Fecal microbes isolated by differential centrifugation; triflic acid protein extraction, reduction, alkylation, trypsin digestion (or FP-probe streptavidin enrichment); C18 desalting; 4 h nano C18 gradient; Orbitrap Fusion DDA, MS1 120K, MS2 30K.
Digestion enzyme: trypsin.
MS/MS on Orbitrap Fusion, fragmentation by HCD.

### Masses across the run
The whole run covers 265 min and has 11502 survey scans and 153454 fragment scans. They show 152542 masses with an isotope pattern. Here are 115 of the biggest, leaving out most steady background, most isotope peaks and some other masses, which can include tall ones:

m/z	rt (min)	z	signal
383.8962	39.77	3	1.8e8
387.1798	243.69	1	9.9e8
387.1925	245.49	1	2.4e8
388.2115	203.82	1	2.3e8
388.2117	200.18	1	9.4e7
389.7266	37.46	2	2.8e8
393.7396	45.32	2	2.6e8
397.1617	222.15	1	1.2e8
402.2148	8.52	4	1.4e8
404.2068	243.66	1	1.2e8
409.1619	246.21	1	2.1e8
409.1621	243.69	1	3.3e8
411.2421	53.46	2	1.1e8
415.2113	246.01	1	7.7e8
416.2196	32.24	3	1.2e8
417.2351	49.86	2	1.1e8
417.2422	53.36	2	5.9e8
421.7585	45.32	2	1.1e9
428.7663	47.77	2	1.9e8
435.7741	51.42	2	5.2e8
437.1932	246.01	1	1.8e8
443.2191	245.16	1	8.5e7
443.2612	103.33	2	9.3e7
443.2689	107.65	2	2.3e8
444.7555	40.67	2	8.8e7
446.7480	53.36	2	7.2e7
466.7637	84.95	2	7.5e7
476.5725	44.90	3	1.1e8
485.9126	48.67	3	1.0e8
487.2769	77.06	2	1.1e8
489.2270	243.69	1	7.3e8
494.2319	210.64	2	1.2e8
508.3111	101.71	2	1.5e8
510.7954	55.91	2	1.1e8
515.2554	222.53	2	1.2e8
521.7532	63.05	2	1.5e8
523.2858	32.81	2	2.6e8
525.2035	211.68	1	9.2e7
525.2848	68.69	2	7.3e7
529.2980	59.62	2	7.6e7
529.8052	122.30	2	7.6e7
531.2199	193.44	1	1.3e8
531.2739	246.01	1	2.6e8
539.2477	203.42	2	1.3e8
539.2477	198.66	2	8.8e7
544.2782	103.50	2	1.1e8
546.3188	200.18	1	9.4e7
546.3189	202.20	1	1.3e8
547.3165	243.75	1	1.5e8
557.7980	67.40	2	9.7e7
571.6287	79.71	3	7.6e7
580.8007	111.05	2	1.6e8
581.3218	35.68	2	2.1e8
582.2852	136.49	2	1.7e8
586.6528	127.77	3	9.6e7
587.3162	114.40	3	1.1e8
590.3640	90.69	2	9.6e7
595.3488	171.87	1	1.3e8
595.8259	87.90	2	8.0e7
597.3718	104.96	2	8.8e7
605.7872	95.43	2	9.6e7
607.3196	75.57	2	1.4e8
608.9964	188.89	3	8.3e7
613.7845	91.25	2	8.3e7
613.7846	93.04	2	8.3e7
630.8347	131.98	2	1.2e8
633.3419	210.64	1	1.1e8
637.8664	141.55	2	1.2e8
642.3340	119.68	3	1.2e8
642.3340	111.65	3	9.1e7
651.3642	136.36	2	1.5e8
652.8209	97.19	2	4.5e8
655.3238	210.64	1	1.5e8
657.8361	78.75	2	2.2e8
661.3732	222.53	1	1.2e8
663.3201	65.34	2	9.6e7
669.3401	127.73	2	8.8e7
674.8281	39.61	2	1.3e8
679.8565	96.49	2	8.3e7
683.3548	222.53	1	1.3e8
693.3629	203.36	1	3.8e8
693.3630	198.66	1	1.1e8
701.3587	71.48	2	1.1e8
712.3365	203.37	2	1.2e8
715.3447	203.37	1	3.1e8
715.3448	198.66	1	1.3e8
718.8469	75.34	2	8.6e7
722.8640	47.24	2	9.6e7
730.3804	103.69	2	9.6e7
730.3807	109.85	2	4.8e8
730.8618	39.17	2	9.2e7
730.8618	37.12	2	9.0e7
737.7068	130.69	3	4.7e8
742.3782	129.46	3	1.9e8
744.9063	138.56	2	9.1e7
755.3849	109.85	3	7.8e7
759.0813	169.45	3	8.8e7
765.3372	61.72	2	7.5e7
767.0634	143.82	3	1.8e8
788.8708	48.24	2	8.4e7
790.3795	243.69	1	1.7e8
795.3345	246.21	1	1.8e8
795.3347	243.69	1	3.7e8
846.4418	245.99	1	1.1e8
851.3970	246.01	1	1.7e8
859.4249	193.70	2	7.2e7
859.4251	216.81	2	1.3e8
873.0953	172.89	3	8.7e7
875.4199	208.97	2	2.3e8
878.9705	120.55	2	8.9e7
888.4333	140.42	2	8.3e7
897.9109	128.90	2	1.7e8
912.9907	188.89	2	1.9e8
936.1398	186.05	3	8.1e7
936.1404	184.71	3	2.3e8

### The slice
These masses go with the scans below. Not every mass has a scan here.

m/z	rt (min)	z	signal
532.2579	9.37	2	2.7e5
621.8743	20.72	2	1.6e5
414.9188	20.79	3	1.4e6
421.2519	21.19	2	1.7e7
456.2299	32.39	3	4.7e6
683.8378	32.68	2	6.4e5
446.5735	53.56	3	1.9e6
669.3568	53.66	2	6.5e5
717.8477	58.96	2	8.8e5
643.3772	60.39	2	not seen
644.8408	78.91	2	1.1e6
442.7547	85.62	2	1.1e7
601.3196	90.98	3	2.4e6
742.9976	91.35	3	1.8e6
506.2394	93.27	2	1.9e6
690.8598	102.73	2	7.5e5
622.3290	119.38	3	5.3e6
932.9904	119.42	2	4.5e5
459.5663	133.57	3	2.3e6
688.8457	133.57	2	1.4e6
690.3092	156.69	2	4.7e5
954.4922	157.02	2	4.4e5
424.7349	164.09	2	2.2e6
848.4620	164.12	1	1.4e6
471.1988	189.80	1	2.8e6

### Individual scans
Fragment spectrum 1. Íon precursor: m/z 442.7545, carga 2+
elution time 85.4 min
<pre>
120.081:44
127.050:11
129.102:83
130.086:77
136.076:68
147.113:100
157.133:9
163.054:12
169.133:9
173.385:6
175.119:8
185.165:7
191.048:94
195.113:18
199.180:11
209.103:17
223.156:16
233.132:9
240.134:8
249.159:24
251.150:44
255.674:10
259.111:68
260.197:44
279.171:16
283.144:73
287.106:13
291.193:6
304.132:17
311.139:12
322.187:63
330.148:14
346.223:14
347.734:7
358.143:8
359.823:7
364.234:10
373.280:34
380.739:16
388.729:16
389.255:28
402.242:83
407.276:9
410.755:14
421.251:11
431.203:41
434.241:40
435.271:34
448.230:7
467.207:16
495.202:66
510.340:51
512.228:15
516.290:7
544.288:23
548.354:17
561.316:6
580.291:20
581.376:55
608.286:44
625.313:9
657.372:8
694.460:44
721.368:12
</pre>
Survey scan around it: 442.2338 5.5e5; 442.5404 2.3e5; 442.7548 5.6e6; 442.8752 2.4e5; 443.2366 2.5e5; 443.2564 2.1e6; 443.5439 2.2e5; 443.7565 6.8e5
Candidate sequences:
- (carb)-M(ox)LAHLLK: 90%
Explained peaks: 147.11 = y1 | 260.20 = y2 | 373.28 = y3 | 510.34 = y4 | 255.67 = y4(2+) | 581.38 = y5 | 291.19 = y5(2+) | 694.46 = y6 | 347.73 = y6(2+) | 191.05 = b1 | 304.13 = b2 | 512.23 = b4 | 625.31 = b5 | 129.10 = y1-H2O | 130.09 = y1-NH3 | 240.13 = b2-CH4SO | 448.23 = b4-CH4SO | 561.32 = b5-CH4SO | 163.05 = a1 | 410.76 = prec-CH4SO(2+) | 434.24 = prec-NH3(2+) | 322.19 = internal LAH | 364.23 = internal HLL | 435.27 = internal LAHL

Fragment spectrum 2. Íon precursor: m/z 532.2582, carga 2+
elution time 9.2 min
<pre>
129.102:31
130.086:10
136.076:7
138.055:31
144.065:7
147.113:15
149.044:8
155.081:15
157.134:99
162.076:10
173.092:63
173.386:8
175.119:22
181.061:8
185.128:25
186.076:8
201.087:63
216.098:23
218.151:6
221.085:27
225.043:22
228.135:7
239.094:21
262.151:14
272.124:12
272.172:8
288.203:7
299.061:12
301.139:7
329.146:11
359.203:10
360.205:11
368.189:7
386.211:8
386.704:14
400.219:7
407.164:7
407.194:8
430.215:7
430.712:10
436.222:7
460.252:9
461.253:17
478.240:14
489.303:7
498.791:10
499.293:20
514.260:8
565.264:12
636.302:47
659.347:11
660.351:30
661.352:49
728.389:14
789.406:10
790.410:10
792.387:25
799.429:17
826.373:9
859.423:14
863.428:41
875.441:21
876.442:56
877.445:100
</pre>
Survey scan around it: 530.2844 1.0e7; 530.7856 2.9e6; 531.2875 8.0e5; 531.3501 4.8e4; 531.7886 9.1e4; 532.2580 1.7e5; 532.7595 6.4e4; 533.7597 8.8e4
Candidate sequences:
- AEAGVAEM(ox)AAK: 99%
Explained peaks: 147.11 = y1 | 218.15 = y2 | 436.22 = y4 | 565.26 = y5 | 636.30 = y6 | 368.19 = y7(2+) | 792.39 = y8 | 863.43 = y9 | 201.09 = b2 | 272.12 = b3 | 329.15 = b4 | 129.10 = y1-H2O | 130.09 = y1-NH3 | 728.39 = y8-CH4SO | 799.43 = y9-CH4SO | 173.09 = a2 | 228.14 = internal AGV

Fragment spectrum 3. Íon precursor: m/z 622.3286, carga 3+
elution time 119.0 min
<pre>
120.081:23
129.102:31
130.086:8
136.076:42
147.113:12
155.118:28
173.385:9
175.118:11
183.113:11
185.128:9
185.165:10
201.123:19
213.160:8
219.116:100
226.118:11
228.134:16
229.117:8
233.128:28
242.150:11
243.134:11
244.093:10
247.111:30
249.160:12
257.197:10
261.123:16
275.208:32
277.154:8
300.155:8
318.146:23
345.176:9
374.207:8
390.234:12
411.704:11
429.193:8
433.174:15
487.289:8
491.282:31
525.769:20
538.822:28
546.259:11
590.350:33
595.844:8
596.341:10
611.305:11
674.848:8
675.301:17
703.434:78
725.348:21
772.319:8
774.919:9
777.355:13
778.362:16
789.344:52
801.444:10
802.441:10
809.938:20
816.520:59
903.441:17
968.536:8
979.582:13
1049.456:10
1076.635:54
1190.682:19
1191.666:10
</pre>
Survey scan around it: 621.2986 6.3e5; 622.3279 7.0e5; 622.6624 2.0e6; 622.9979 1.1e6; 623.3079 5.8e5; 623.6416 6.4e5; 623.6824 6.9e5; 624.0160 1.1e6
Candidate sequences:
- M(ox)VADLENPYILVTDKK: 99%
Explained peaks: 147.11 = y1 | 275.21 = y2 | 390.23 = y3 | 491.28 = y4 | 590.35 = y5 | 703.43 = y6 | 816.52 = y7 | 979.58 = y8 | 1076.64 = y9 | 538.82 = y9(2+) | 1190.68 = y10 | 595.84 = y10(2+) | 809.94 = y14(2+) | 247.11 = b2 | 318.15 = b3 | 433.17 = b4 | 546.26 = b5 | 675.30 = b6 | 789.34 = b7 | 1049.46 = b9 | 129.10 = y1-H2O | 130.09 = y1-NH3 | 257.20 = y2-H2O | 183.11 = b2-CH4SO | 611.31 = b6-CH4SO | 725.35 = b7-CH4SO | 772.32 = b7-NH3 | 219.12 = a2 | 185.17 = internal LV-CO | 201.12 = internal VT | 213.16 = internal LV | 229.12 = internal DL | 233.13 = internal PY-CO | 243.13 = internal LE | 244.09 = internal EN | 249.16 = internal YI-CO | 261.12 = internal PY | 277.15 = internal YI | 300.16 = internal ADL | 345.18 = internal TDK | 374.21 = internal PYI | 487.29 = internal PYIL | 136.08 = imm(Y) | 596.34 = y10(2+) iso1

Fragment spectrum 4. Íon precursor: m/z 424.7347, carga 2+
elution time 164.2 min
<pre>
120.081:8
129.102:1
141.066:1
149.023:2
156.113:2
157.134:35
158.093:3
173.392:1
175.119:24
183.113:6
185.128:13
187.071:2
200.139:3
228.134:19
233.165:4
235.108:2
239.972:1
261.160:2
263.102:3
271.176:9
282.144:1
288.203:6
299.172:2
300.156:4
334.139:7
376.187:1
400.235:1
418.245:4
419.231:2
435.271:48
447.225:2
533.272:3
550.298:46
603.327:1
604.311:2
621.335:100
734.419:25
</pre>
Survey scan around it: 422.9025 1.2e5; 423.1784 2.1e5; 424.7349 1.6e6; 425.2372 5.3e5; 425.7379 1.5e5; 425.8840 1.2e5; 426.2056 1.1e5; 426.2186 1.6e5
Candidate sequences:
- (carb)-ALADFIR: 85%
- other: 15%
Explained peaks: 175.12 = y1 | 288.20 = y2 | 435.27 = y3 | 550.30 = y4 | 621.34 = y5 | 734.42 = y6 | 228.13 = b2 | 299.17 = b3 | 158.09 = y1-NH3 | 418.25 = y3-NH3 | 533.27 = y4-NH3 | 603.33 = y5-H2O | 604.31 = y5-NH3 | 200.14 = a2 | 271.18 = a3 | 157.13 = internal LA-CO | 185.13 = internal LA | 187.07 = internal AD | 233.17 = internal FI-CO | 235.11 = internal DF-CO | 261.16 = internal FI | 263.10 = internal DF | 300.16 = internal LAD | 334.14 = internal ADF | 376.19 = internal DFI | 447.23 = internal LADF | 120.08 = imm(F)

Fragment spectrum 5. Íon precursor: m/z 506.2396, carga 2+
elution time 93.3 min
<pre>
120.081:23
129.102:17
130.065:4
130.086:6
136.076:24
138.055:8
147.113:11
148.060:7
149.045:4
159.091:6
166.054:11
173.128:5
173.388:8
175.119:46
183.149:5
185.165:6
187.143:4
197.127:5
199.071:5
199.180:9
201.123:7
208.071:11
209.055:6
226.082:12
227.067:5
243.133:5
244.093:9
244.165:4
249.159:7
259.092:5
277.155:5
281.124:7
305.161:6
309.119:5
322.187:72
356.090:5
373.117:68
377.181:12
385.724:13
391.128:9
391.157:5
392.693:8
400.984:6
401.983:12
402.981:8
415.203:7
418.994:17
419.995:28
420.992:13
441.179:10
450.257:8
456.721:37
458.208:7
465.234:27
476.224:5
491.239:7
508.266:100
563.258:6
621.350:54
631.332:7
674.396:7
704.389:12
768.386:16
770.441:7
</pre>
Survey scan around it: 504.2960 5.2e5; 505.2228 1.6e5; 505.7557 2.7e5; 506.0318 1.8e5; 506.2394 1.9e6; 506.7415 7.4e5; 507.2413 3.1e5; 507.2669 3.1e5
Candidate sequences:
- ENM(ox)LWFR: 99%
Explained peaks: 175.12 = y1 | 322.19 = y2 | 508.27 = y3 | 621.35 = y4 | 768.39 = y5 | 244.09 = b2 | 391.13 = b3 | 305.16 = y2-NH3 | 491.24 = y3-NH3 | 704.39 = y5-CH4SO | 226.08 = b2-H2O | 227.07 = b2-NH3 | 373.12 = b3-H2O | 120.08 = imm(F) | 159.09 = imm(W)

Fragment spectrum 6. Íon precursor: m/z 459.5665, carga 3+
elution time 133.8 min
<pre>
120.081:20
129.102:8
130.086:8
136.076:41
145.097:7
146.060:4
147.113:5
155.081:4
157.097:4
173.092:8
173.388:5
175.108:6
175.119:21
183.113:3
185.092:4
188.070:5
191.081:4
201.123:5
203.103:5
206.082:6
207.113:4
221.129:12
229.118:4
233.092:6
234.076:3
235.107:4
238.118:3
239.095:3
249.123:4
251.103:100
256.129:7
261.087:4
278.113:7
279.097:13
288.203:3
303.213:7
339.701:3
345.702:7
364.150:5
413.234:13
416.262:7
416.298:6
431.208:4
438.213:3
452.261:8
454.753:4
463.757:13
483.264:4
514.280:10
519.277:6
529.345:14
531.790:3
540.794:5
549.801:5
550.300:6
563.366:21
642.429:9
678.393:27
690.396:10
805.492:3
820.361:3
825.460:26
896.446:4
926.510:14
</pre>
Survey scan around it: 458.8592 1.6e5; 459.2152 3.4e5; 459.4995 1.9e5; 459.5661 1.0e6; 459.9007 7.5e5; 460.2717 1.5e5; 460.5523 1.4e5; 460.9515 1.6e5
Candidate sequences:
- DYATTFDFLKR: 99%
Explained peaks: 175.12 = y1 | 303.21 = y2 | 416.30 = y3 | 563.37 = y4 | 678.39 = y5 | 339.70 = y5(2+) | 825.46 = y6 | 413.23 = y6(2+) | 926.51 = y7 | 463.76 = y7(2+) | 514.28 = y8(2+) | 549.80 = y9(2+) | 279.10 = b2 | 454.75 = y7-H2O(2+) | 540.79 = y9-H2O(2+) | 261.09 = b2-H2O | 251.10 = a2 | 145.10 = internal AT-CO | 155.08 = internal AT-H2O | 173.09 = internal AT | 175.11 = internal TT-CO | 185.09 = internal TT-H2O | 203.10 = internal TT | 207.11 = internal YA-CO | 221.13 = internal TF-CO | 235.11 = internal YA | 249.12 = internal TF | 364.15 = internal TFD | 120.08 = imm(F) | 136.08 = imm(Y) | 550.30 = y9(2+) iso1

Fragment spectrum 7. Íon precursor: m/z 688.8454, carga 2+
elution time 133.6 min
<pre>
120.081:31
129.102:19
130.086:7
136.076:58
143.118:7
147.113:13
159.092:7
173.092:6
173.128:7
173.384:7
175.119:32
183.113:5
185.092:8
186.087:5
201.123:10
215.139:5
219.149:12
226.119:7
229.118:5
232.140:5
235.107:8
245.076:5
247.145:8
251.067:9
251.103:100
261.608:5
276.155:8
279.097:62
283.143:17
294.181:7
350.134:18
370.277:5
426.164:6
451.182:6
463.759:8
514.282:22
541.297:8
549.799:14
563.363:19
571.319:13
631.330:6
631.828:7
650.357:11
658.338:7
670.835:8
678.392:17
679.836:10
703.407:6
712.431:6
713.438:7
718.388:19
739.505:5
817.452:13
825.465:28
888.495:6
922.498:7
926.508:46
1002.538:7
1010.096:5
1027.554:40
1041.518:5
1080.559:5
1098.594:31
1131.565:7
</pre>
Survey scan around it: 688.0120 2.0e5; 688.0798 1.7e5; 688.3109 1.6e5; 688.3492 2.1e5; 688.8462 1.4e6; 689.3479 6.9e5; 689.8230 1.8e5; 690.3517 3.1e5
Same neutral mass as scan 6, at another charge and at about the same time. The peaks in common include scan 6's y1, y4, y5, y6, y7, y7(2+), y8(2+) and y9(2+).
Candidate sequences:
- DYATTFDFLKR: 99%
Explained peaks: 175.12 = y1 | 563.36 = y4 | 678.39 = y5 | 825.47 = y6 | 926.51 = y7 | 463.76 = y7(2+) | 1027.55 = y8 | 514.28 = y8(2+) | 1098.59 = y9 | 549.80 = y9(2+) | 631.33 = y10(2+) | 279.10 = b2 | 350.13 = b3 | 451.18 = b4 | 251.10 = a2 | 679.84 = prec-H2O(2+) | 173.09 = internal AT | 235.11 = internal YA | 120.08 = imm(F) | 136.08 = imm(Y) | 631.83 = y10(2+) iso1

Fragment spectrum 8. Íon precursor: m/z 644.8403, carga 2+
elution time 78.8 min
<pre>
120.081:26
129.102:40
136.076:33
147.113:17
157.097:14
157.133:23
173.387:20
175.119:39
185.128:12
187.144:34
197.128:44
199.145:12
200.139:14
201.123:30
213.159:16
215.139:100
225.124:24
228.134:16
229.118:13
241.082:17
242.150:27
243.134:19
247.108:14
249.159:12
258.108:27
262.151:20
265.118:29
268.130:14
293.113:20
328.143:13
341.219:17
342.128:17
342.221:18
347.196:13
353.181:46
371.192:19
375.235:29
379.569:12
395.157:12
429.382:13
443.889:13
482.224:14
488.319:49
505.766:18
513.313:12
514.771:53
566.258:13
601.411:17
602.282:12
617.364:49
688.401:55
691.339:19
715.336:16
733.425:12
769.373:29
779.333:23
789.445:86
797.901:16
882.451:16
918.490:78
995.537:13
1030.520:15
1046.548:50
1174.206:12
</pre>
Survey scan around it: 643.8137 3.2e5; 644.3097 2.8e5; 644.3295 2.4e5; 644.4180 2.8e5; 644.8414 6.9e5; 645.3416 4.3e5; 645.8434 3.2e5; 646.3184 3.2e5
Candidate sequences:
- EIQETAEILSR: 99%
Explained peaks: 175.12 = y1 | 262.15 = y2 | 375.24 = y3 | 488.32 = y4 | 617.36 = y5 | 688.40 = y6 | 789.45 = y7 | 918.49 = y8 | 1046.55 = y9 | 243.13 = b2 | 371.19 = b3 | 514.77 = y9-H2O(2+) | 225.12 = b2-H2O | 353.18 = b3-H2O | 482.22 = b4-H2O | 215.14 = a2 | 201.12 = internal LS | 242.15 = internal IQ | 258.11 = internal QE

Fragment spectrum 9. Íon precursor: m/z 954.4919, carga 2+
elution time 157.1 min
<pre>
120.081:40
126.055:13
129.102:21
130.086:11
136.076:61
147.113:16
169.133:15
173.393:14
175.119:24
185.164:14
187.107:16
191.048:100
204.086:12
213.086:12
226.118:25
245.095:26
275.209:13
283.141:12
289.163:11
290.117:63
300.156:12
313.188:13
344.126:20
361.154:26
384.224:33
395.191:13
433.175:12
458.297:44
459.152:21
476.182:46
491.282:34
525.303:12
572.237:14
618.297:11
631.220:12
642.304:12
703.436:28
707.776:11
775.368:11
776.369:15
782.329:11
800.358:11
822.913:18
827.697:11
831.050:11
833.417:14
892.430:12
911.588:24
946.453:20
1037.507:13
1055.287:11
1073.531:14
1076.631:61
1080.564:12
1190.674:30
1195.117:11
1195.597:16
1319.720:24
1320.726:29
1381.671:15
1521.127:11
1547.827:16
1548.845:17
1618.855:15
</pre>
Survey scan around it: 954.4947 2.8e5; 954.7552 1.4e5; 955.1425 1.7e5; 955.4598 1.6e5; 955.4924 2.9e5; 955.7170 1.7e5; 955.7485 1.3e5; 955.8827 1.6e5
Compared with scan 3, this peptide measures about 43.01 Da heavier. The peaks in common include scan 3's y1, y2, y4, y6, y9 and y10. Shifted by that mass: that scan's b2 to 290.12, b3 to 361.15, b4 to 476.18.
Candidate sequences:
- (carb)-M(ox)VADLENPYILVTDKK: 90%
Explained peaks: 147.11 = y1 | 275.21 = y2 | 491.28 = y4 | 703.44 = y6 | 1076.63 = y9 | 1190.67 = y10 | 1319.72 = y11 | 1547.83 = y13 | 1618.86 = y14 | 191.05 = b1 | 290.12 = b2 | 361.15 = b3 | 476.18 = b4 | 129.10 = y1-H2O | 130.09 = y1-NH3 | 226.12 = b2-CH4SO | 300.16 = internal ADL | 136.08 = imm(Y) | 1320.73 = y11 iso1

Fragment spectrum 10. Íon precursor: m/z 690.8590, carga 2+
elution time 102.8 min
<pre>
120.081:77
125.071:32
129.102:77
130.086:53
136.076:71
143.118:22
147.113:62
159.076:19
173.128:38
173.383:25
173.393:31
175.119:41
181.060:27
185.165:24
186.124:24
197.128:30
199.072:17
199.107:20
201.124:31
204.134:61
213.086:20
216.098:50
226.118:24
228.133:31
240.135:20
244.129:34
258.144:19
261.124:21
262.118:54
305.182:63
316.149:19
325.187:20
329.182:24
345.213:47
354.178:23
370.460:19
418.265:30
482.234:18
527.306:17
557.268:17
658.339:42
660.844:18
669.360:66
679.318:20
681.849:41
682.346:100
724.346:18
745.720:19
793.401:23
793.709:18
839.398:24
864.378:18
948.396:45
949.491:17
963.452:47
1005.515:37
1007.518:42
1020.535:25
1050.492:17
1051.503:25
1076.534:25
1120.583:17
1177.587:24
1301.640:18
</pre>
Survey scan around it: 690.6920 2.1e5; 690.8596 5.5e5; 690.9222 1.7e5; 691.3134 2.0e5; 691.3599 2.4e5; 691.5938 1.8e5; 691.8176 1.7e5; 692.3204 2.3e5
Candidate sequences:
- (carb)-IRDEYSGVLTGK: 45%
- other: 55%
Explained peaks: 147.11 = y1 | 204.13 = y2 | 305.18 = y3 | 418.27 = y4 | 557.27 = b4 | 864.38 = b7 | 963.45 = b8 | 482.23 = b8(2+) | 1076.53 = b9 | 1177.59 = b10 | 130.09 = y1-NH3 | 186.12 = y2-H2O | 1051.50 = y10-NH3 | 129.10 = a1 | 681.85 = prec-H2O(2+) | 682.35 = prec-NH3(2+) | 226.12 = internal SGV-H2O | 244.13 = internal SGV | 136.08 = imm(Y)

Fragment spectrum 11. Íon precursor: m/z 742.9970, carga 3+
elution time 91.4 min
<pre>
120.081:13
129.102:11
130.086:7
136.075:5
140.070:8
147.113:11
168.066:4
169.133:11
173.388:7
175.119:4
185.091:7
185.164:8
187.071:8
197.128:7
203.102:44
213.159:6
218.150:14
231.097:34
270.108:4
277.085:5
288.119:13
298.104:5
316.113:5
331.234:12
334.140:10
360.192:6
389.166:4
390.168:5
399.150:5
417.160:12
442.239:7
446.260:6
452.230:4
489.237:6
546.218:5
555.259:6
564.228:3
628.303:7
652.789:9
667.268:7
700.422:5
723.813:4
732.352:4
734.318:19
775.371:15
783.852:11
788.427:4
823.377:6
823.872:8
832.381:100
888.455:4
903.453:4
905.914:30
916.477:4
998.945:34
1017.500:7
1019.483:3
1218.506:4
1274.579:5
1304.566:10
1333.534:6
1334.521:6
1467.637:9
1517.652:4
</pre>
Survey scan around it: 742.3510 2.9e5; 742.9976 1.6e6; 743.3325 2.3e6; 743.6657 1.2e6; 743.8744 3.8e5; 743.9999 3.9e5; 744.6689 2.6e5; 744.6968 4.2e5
Candidate sequences:
- TEGEFPVYGNDDDRADDIAK: 99%
Explained peaks: 147.11 = y1 | 218.15 = y2 | 331.23 = y3 | 446.26 = y4 | 788.43 = y7 | 903.45 = y8 | 452.23 = y8(2+) | 1304.57 = y12 | 652.79 = y12(2+) | 1467.64 = y13 | 734.32 = y13(2+) | 783.85 = y14(2+) | 832.38 = y15(2+) | 905.91 = y16(2+) | 998.95 = y18(2+) | 231.10 = b2 | 288.12 = b3 | 417.16 = b4 | 564.23 = b5 | 129.10 = y1-H2O | 130.09 = y1-NH3 | 823.38 = y15-H2O(2+) | 823.87 = y15-NH3(2+) | 270.11 = b3-H2O | 399.15 = b4-H2O | 546.22 = b5-H2O | 203.10 = a2 | 389.17 = a4 | 169.13 = internal PV-CO | 187.07 = internal EG | 197.13 = internal PV | 298.10 = internal EGE-H2O | 316.11 = internal EGE | 334.14 = internal GEF | 360.19 = internal PVY | 120.08 = imm(F) | 136.08 = imm(Y)

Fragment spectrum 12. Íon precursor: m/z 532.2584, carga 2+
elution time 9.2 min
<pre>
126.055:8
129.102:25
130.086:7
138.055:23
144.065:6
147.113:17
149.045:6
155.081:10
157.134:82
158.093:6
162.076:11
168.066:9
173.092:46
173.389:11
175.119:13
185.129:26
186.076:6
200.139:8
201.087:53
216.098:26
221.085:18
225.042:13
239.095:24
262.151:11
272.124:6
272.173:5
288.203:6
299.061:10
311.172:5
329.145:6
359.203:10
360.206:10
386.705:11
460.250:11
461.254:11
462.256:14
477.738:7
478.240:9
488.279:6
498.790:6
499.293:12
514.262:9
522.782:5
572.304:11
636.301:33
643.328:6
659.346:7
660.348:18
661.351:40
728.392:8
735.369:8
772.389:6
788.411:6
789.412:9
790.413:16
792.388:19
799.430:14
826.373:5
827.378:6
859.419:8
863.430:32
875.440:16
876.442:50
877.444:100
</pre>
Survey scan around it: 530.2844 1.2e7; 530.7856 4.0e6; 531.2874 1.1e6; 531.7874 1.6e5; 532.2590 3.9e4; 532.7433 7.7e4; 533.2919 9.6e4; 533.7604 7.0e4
Same precursor as scan 2 and at about the same time. Shared peaks include that scan's b2, b3, b4, y1, y6, y8 and y9.
Candidate sequences:
- AEAGVAEM(ox)AAK: 99%
Explained peaks: 147.11 = y1 | 636.30 = y6 | 735.37 = y7 | 792.39 = y8 | 863.43 = y9 | 201.09 = b2 | 272.12 = b3 | 329.15 = b4 | 129.10 = y1-H2O | 130.09 = y1-NH3 | 200.14 = y2-H2O | 572.30 = y6-CH4SO | 728.39 = y8-CH4SO | 799.43 = y9-CH4SO | 173.09 = a2

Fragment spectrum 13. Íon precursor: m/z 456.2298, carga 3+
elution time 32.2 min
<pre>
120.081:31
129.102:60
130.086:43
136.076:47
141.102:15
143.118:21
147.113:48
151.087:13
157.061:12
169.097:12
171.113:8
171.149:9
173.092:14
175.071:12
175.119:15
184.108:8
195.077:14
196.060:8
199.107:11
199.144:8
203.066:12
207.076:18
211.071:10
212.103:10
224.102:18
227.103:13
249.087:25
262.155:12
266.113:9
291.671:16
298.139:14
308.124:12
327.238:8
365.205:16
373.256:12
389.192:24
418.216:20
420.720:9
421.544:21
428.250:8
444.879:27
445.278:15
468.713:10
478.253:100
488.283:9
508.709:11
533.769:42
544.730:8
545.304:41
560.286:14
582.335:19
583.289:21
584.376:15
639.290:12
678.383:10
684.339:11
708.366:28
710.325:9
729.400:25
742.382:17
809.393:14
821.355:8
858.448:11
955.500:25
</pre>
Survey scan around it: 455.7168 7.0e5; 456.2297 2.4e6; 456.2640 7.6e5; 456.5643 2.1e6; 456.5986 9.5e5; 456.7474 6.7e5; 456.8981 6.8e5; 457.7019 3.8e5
Candidate sequences:
- NPAEPEFHQAVK: 99%
Explained peaks: 147.11 = y1 | 445.28 = y4 | 582.34 = y5 | 291.67 = y5(2+) | 729.40 = y6 | 365.21 = y6(2+) | 858.45 = y7 | 955.50 = y8 | 478.25 = y8(2+) | 418.22 = y11(3+) | 212.10 = b2 | 129.10 = y1-H2O | 130.09 = y1-NH3 | 428.25 = y4-NH3 | 420.72 = y7-H2O(2+) | 533.77 = y9-H2O(2+) | 195.08 = b2-NH3 | 266.11 = b3-NH3 | 184.11 = a2 | 298.14 = internal PAE | 639.29 = internal PEFHQ | 710.33 = internal PEFHQA | 120.08 = imm(F)

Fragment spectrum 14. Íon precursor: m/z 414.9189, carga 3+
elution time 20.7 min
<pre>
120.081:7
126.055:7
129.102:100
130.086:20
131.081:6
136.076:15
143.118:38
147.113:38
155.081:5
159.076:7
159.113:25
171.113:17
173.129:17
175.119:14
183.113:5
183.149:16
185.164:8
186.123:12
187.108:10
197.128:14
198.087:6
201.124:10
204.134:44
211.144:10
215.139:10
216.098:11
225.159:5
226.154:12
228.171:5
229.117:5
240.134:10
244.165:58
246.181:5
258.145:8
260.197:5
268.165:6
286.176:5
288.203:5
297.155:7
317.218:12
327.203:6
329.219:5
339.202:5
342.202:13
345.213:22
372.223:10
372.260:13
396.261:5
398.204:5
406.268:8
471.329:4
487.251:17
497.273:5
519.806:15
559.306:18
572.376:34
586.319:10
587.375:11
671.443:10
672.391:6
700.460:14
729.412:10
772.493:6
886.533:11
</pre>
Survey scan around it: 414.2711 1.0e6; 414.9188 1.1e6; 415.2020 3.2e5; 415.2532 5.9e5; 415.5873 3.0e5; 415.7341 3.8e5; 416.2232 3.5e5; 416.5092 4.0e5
Candidate sequences:
- VASVNTVTVKPK: 99%
Explained peaks: 147.11 = y1 | 244.17 = y2 | 372.26 = y3 | 471.33 = y4 | 572.38 = y5 | 671.44 = y6 | 772.49 = y7 | 886.53 = y8 | 171.11 = b2 | 258.15 = b3 | 129.10 = y1-H2O | 130.09 = y1-NH3 | 226.15 = y2-H2O | 240.13 = b3-H2O | 339.20 = b4-H2O | 143.12 = a2 | 329.22 = internal TVK

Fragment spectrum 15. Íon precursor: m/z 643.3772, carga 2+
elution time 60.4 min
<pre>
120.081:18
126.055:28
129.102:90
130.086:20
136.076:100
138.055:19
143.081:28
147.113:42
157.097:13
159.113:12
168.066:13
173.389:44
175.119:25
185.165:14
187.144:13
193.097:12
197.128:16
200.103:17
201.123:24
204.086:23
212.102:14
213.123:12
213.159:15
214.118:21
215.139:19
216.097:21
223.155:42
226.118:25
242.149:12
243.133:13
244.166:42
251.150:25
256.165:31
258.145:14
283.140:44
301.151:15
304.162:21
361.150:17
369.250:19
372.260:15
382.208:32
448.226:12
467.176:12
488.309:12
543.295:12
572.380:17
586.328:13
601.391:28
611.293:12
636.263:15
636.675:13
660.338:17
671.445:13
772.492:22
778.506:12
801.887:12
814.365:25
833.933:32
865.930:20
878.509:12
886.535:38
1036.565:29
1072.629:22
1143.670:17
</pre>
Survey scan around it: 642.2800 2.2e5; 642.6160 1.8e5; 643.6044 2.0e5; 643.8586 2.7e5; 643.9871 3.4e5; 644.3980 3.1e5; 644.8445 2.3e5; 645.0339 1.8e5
Against scan 14, the neutral mass is about 43.00 Da heavier. Recurring here: that scan's y1, y2, y3, y5, y6, y7 and y8. Moved by the same mass: that scan's b2 to 214.12, b3 to 301.15.
Candidate sequences:
- (carb)-VASVNTVTVKPK: 90%
Explained peaks: 147.11 = y1 | 244.17 = y2 | 372.26 = y3 | 572.38 = y5 | 671.45 = y6 | 772.49 = y7 | 886.54 = y8 | 1072.63 = y10 | 1143.67 = y11 | 143.08 = b1 | 214.12 = b2 | 301.15 = b3 | 129.10 = y1-H2O | 130.09 = y1-NH3 | 283.14 = b3-H2O | 382.21 = b4-H2O | 258.15 = internal ASV

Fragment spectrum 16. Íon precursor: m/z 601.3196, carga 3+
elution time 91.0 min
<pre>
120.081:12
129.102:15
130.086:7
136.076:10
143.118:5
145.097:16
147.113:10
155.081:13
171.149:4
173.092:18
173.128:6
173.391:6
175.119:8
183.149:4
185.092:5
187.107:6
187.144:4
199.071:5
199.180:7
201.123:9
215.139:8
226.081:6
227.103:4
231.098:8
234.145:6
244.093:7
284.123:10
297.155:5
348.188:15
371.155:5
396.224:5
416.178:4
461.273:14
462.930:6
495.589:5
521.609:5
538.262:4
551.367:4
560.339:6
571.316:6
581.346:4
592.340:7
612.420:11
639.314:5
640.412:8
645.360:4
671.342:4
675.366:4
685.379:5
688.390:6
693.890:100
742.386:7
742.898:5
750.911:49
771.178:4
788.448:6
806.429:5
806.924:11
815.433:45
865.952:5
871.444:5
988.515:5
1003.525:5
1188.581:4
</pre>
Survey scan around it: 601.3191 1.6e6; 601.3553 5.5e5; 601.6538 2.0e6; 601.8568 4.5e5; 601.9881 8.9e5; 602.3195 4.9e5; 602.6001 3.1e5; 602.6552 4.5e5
Candidate sequences:
- ATENPERPFTVVLGGSK: 99%
Explained peaks: 147.11 = y1 | 234.15 = y2 | 348.19 = y4 | 461.27 = y5 | 560.34 = y6 | 645.36 = y12(2+) | 693.89 = y13(2+) | 750.91 = y14(2+) | 815.43 = y15(2+) | 865.95 = y16(2+) | 173.09 = b2 | 416.18 = b4 | 671.34 = b12(2+) | 129.10 = y1-H2O | 130.09 = y1-NH3 | 685.38 = y13-NH3(2+) | 806.43 = y15-H2O(2+) | 806.92 = y15-NH3(2+) | 155.08 = b2-H2O | 284.12 = b3-H2O | 145.10 = a2 | 173.13 = internal TV-CO | 201.12 = internal TV | 226.08 = internal EN-H2O | 227.10 = internal PE | 231.10 = internal TE | 244.09 = internal EN | 120.08 = imm(F)

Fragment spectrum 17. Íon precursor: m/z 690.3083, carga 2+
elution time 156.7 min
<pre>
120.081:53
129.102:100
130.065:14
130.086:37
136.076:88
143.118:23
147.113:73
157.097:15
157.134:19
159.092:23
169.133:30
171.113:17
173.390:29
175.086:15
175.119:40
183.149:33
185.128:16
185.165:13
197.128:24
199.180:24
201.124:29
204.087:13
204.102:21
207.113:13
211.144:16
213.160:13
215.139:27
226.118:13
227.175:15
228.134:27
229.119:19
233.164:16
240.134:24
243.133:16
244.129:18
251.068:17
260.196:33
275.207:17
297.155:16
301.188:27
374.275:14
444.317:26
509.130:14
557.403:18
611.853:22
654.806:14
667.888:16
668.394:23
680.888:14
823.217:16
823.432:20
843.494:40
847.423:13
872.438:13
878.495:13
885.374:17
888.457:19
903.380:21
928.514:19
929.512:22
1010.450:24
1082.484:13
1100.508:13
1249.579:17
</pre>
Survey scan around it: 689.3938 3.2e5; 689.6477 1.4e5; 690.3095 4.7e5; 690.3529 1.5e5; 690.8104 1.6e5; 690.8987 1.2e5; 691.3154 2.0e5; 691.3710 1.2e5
Candidate sequences: unknown

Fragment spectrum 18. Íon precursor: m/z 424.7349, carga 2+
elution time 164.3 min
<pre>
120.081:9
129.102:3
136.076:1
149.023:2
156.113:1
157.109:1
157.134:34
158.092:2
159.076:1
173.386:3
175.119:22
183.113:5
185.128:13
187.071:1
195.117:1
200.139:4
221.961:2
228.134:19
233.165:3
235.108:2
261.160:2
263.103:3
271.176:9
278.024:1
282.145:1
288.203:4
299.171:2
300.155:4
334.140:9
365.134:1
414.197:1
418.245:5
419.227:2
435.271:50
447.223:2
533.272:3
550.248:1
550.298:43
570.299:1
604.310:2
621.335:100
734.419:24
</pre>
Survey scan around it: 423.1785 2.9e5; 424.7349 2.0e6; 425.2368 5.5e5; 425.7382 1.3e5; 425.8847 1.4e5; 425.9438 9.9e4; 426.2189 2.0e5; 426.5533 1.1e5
The same precursor as scan 4 and at about the same time. Recurring here: that scan's b2, b3, y1, y2, y3, y4, y5 and y6.
Candidate sequences:
- (carb)-ALADFIR: 85%
- other: 15%
Explained peaks: 175.12 = y1 | 288.20 = y2 | 435.27 = y3 | 550.30 = y4 | 621.34 = y5 | 734.42 = y6 | 228.13 = b2 | 299.17 = b3 | 414.20 = b4 | 157.11 = y1-H2O | 158.09 = y1-NH3 | 418.25 = y3-NH3 | 533.27 = y4-NH3 | 604.31 = y5-NH3 | 200.14 = a2 | 271.18 = a3 | 157.13 = internal LA-CO | 159.08 = internal AD-CO | 185.13 = internal LA | 187.07 = internal AD | 233.17 = internal FI-CO | 235.11 = internal DF-CO | 261.16 = internal FI | 263.10 = internal DF | 300.16 = internal LAD | 334.14 = internal ADF | 447.22 = internal LADF | 120.08 = imm(F)

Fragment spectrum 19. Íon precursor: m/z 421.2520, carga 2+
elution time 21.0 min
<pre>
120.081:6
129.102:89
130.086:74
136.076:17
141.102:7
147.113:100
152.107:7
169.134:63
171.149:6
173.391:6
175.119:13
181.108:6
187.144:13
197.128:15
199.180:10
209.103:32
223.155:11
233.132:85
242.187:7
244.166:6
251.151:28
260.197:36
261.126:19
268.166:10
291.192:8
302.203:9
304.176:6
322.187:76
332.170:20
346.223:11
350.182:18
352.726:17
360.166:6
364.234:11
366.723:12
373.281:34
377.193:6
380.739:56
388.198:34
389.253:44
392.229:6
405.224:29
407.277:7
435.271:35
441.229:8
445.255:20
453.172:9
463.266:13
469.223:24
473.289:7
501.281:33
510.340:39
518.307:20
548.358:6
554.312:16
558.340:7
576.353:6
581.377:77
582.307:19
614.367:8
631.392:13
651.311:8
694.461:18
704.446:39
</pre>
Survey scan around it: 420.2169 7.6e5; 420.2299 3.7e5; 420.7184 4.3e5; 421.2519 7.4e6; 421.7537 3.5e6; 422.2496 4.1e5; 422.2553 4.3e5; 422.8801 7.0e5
Compared with scan 1, this peptide measures about 43.00 Da lighter. Shared peaks include scan 1's y1, y2, y3, y4, y5, y5(2+) and y6. Shifted by that mass: scan 1's b2 to 261.13, b4 to 469.22, b5 to 582.31.
Candidate sequences:
- M(ox)LAHLLK: 99%
Explained peaks: 147.11 = y1 | 260.20 = y2 | 373.28 = y3 | 510.34 = y4 | 581.38 = y5 | 291.19 = y5(2+) | 694.46 = y6 | 261.13 = b2 | 469.22 = b4 | 582.31 = b5 | 129.10 = y1-H2O | 130.09 = y1-NH3 | 242.19 = y2-H2O | 197.13 = b2-CH4SO | 268.17 = b3-CH4SO | 405.22 = b4-CH4SO | 518.31 = b5-CH4SO | 631.39 = b6-CH4SO | 233.13 = a2 | 441.23 = a4 | 554.31 = a5 | 389.25 = prec-CH4SO(2+) | 322.19 = internal LAH | 364.23 = internal HLL | 435.27 = internal LAHL

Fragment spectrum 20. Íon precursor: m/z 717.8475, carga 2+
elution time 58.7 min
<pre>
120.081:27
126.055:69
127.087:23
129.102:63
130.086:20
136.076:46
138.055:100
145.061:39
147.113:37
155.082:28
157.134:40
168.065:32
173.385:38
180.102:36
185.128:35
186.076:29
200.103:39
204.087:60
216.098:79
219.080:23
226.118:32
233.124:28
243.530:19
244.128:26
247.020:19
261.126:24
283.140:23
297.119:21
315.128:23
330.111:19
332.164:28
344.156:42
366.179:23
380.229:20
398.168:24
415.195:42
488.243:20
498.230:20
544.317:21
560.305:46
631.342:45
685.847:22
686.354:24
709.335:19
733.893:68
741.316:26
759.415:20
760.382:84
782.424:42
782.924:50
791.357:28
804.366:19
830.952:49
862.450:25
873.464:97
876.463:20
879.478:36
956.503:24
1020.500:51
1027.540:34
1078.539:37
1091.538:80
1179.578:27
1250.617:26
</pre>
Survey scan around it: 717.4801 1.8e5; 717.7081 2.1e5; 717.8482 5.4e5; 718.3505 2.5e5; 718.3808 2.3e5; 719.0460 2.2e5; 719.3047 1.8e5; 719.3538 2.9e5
Candidate sequences:
- SGAQAM(ox)IEAGADAVK: 99%
Explained peaks: 147.11 = y1 | 560.31 = y6 | 631.34 = y7 | 760.38 = y8 | 873.46 = y9 | 1020.50 = y10 | 1091.54 = y11 | 145.06 = b2 | 216.10 = b3 | 344.16 = b4 | 415.20 = b5 | 129.10 = y1-H2O | 130.09 = y1-NH3 | 956.50 = y10-CH4SO | 1027.54 = y11-CH4SO | 398.17 = b5-NH3 | 498.23 = b6-CH4SO | 685.85 = prec-CH4SO(2+) | 709.34 = prec-NH3(2+) | 200.10 = internal AGA | 315.13 = internal AGAD | 332.16 = internal AM(ox)I | 686.35 = prec-CH4SO(2+) iso1

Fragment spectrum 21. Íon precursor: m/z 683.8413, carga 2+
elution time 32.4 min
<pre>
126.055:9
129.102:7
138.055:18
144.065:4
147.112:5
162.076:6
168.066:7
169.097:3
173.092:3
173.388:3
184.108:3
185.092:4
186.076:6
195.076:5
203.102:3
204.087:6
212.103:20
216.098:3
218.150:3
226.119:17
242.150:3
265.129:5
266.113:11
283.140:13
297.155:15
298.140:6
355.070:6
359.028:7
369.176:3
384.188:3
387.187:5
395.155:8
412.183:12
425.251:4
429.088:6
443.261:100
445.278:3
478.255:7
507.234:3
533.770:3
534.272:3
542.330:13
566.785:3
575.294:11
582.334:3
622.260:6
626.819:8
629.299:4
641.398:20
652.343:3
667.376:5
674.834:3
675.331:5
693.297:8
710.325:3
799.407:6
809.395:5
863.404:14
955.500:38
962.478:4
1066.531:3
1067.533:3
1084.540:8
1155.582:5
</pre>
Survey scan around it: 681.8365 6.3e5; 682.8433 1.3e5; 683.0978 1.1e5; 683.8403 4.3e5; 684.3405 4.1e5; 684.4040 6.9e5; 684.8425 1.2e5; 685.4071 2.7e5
Same neutral mass as scan 13, at another charge and at about the same time. Shared peaks include scan 13's b2, y1, y4, y5, y8 and y8(2+).
Candidate sequences:
- NPAEPEFHQAVK: 99%
Explained peaks: 147.11 = y1 | 445.28 = y4 | 582.33 = y5 | 955.50 = y8 | 478.26 = y8(2+) | 1084.54 = y9 | 1155.58 = y10 | 626.82 = y11(2+) | 212.10 = b2 | 283.14 = b3 | 412.18 = b4 | 129.10 = y1-H2O | 1066.53 = y9-H2O | 533.77 = y9-H2O(2+) | 195.08 = b2-NH3 | 265.13 = b3-H2O | 266.11 = b3-NH3 | 395.16 = b4-NH3 | 184.11 = a2 | 384.19 = a4 | 674.83 = prec-H2O(2+) | 675.33 = prec-NH3(2+) | 298.14 = internal PAE | 710.33 = internal PEFHQA | 534.27 = y9-H2O(2+) iso1 | 1067.53 = y9-H2O iso1

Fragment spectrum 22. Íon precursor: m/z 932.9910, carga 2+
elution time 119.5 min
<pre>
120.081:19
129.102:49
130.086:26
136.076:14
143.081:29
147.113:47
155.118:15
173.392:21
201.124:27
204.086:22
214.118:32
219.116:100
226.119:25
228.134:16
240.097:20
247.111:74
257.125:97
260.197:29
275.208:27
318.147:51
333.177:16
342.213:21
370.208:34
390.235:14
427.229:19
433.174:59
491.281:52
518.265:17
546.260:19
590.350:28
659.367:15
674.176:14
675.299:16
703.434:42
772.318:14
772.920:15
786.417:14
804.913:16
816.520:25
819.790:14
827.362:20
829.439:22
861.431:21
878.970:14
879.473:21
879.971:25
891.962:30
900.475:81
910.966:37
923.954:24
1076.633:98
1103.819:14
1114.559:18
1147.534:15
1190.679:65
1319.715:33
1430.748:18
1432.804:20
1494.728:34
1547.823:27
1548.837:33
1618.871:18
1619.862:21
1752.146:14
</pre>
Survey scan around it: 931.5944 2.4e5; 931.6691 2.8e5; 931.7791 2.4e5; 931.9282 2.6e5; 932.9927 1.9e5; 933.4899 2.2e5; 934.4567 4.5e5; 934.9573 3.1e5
The same neutral mass as scan 3, in a different charge state and at about the same time. Shared peaks include that scan's y2, y3, y4, y5, y6, y7, y9 and y10.
Candidate sequences:
- M(ox)VADLENPYILVTDKK: 99%
Explained peaks: 147.11 = y1 | 275.21 = y2 | 390.24 = y3 | 491.28 = y4 | 590.35 = y5 | 703.43 = y6 | 816.52 = y7 | 1076.63 = y9 | 1190.68 = y10 | 1319.72 = y11 | 1432.80 = y12 | 1547.82 = y13 | 1618.87 = y14 | 247.11 = b2 | 318.15 = b3 | 433.17 = b4 | 546.26 = b5 | 675.30 = b6 | 129.10 = y1-H2O | 130.09 = y1-NH3 | 772.32 = b7-NH3 | 219.12 = a2 | 518.27 = a5 | 201.12 = internal VT | 136.08 = imm(Y) | 1548.84 = y13 iso1 | 1619.86 = y14 iso1

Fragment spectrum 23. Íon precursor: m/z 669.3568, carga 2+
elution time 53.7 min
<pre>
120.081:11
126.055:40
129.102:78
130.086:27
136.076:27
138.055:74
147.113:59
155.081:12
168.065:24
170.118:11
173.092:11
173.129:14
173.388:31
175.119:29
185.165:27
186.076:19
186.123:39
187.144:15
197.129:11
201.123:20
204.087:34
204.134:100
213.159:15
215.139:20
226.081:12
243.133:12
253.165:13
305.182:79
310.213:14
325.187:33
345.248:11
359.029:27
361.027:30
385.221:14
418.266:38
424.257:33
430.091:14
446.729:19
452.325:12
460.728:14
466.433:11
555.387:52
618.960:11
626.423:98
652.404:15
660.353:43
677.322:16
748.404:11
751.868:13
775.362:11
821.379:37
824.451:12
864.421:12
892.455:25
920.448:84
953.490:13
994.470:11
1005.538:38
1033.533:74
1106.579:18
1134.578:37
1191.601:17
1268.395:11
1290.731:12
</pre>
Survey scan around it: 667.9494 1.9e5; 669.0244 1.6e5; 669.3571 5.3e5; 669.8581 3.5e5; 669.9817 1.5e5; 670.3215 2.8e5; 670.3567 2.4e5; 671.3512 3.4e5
Candidate sequences:
- IRDEYSGVLTGK: 99%
Explained peaks: 147.11 = y1 | 204.13 = y2 | 305.18 = y3 | 418.27 = y4 | 824.45 = y8 | 953.49 = y9 | 385.22 = b3 | 677.32 = b5 | 821.38 = b7 | 920.45 = b8 | 460.73 = b8(2+) | 1033.53 = b9 | 1134.58 = b10 | 1191.60 = b11 | 129.10 = y1-H2O | 130.09 = y1-NH3 | 186.12 = y2-H2O | 253.17 = b2-NH3 | 892.46 = a8 | 1005.54 = a9 | 1106.58 = a10 | 660.35 = prec-H2O(2+) | 136.08 = imm(Y)

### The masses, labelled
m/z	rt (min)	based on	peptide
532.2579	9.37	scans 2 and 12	AEAGVAEM(ox)AAK
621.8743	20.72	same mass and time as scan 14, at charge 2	VASVNTVTVKPK
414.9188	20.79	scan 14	VASVNTVTVKPK
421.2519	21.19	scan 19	M(ox)LAHLLK
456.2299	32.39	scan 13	NPAEPEFHQAVK
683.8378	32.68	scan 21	NPAEPEFHQAVK
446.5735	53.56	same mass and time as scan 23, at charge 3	IRDEYSGVLTGK
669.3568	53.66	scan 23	IRDEYSGVLTGK
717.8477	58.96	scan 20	SGAQAM(ox)IEAGADAVK
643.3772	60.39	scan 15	(carb)-VASVNTVTVKPK
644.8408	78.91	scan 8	EIQETAEILSR
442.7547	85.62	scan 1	(carb)-M(ox)LAHLLK
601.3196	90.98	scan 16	ATENPERPFTVVLGGSK
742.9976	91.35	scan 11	TEGEFPVYGNDDDRADDIAK
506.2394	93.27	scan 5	ENM(ox)LWFR
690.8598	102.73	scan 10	(carb)-IRDEYSGVLTGK (only a guess)
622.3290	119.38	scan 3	M(ox)VADLENPYILVTDKK
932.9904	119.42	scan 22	M(ox)VADLENPYILVTDKK
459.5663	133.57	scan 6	DYATTFDFLKR
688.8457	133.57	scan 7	DYATTFDFLKR
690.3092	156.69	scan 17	unassigned
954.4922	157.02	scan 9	(carb)-M(ox)VADLENPYILVTDKK
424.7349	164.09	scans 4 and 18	(carb)-ALADFIR
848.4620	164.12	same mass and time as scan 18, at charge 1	(carb)-ALADFIR
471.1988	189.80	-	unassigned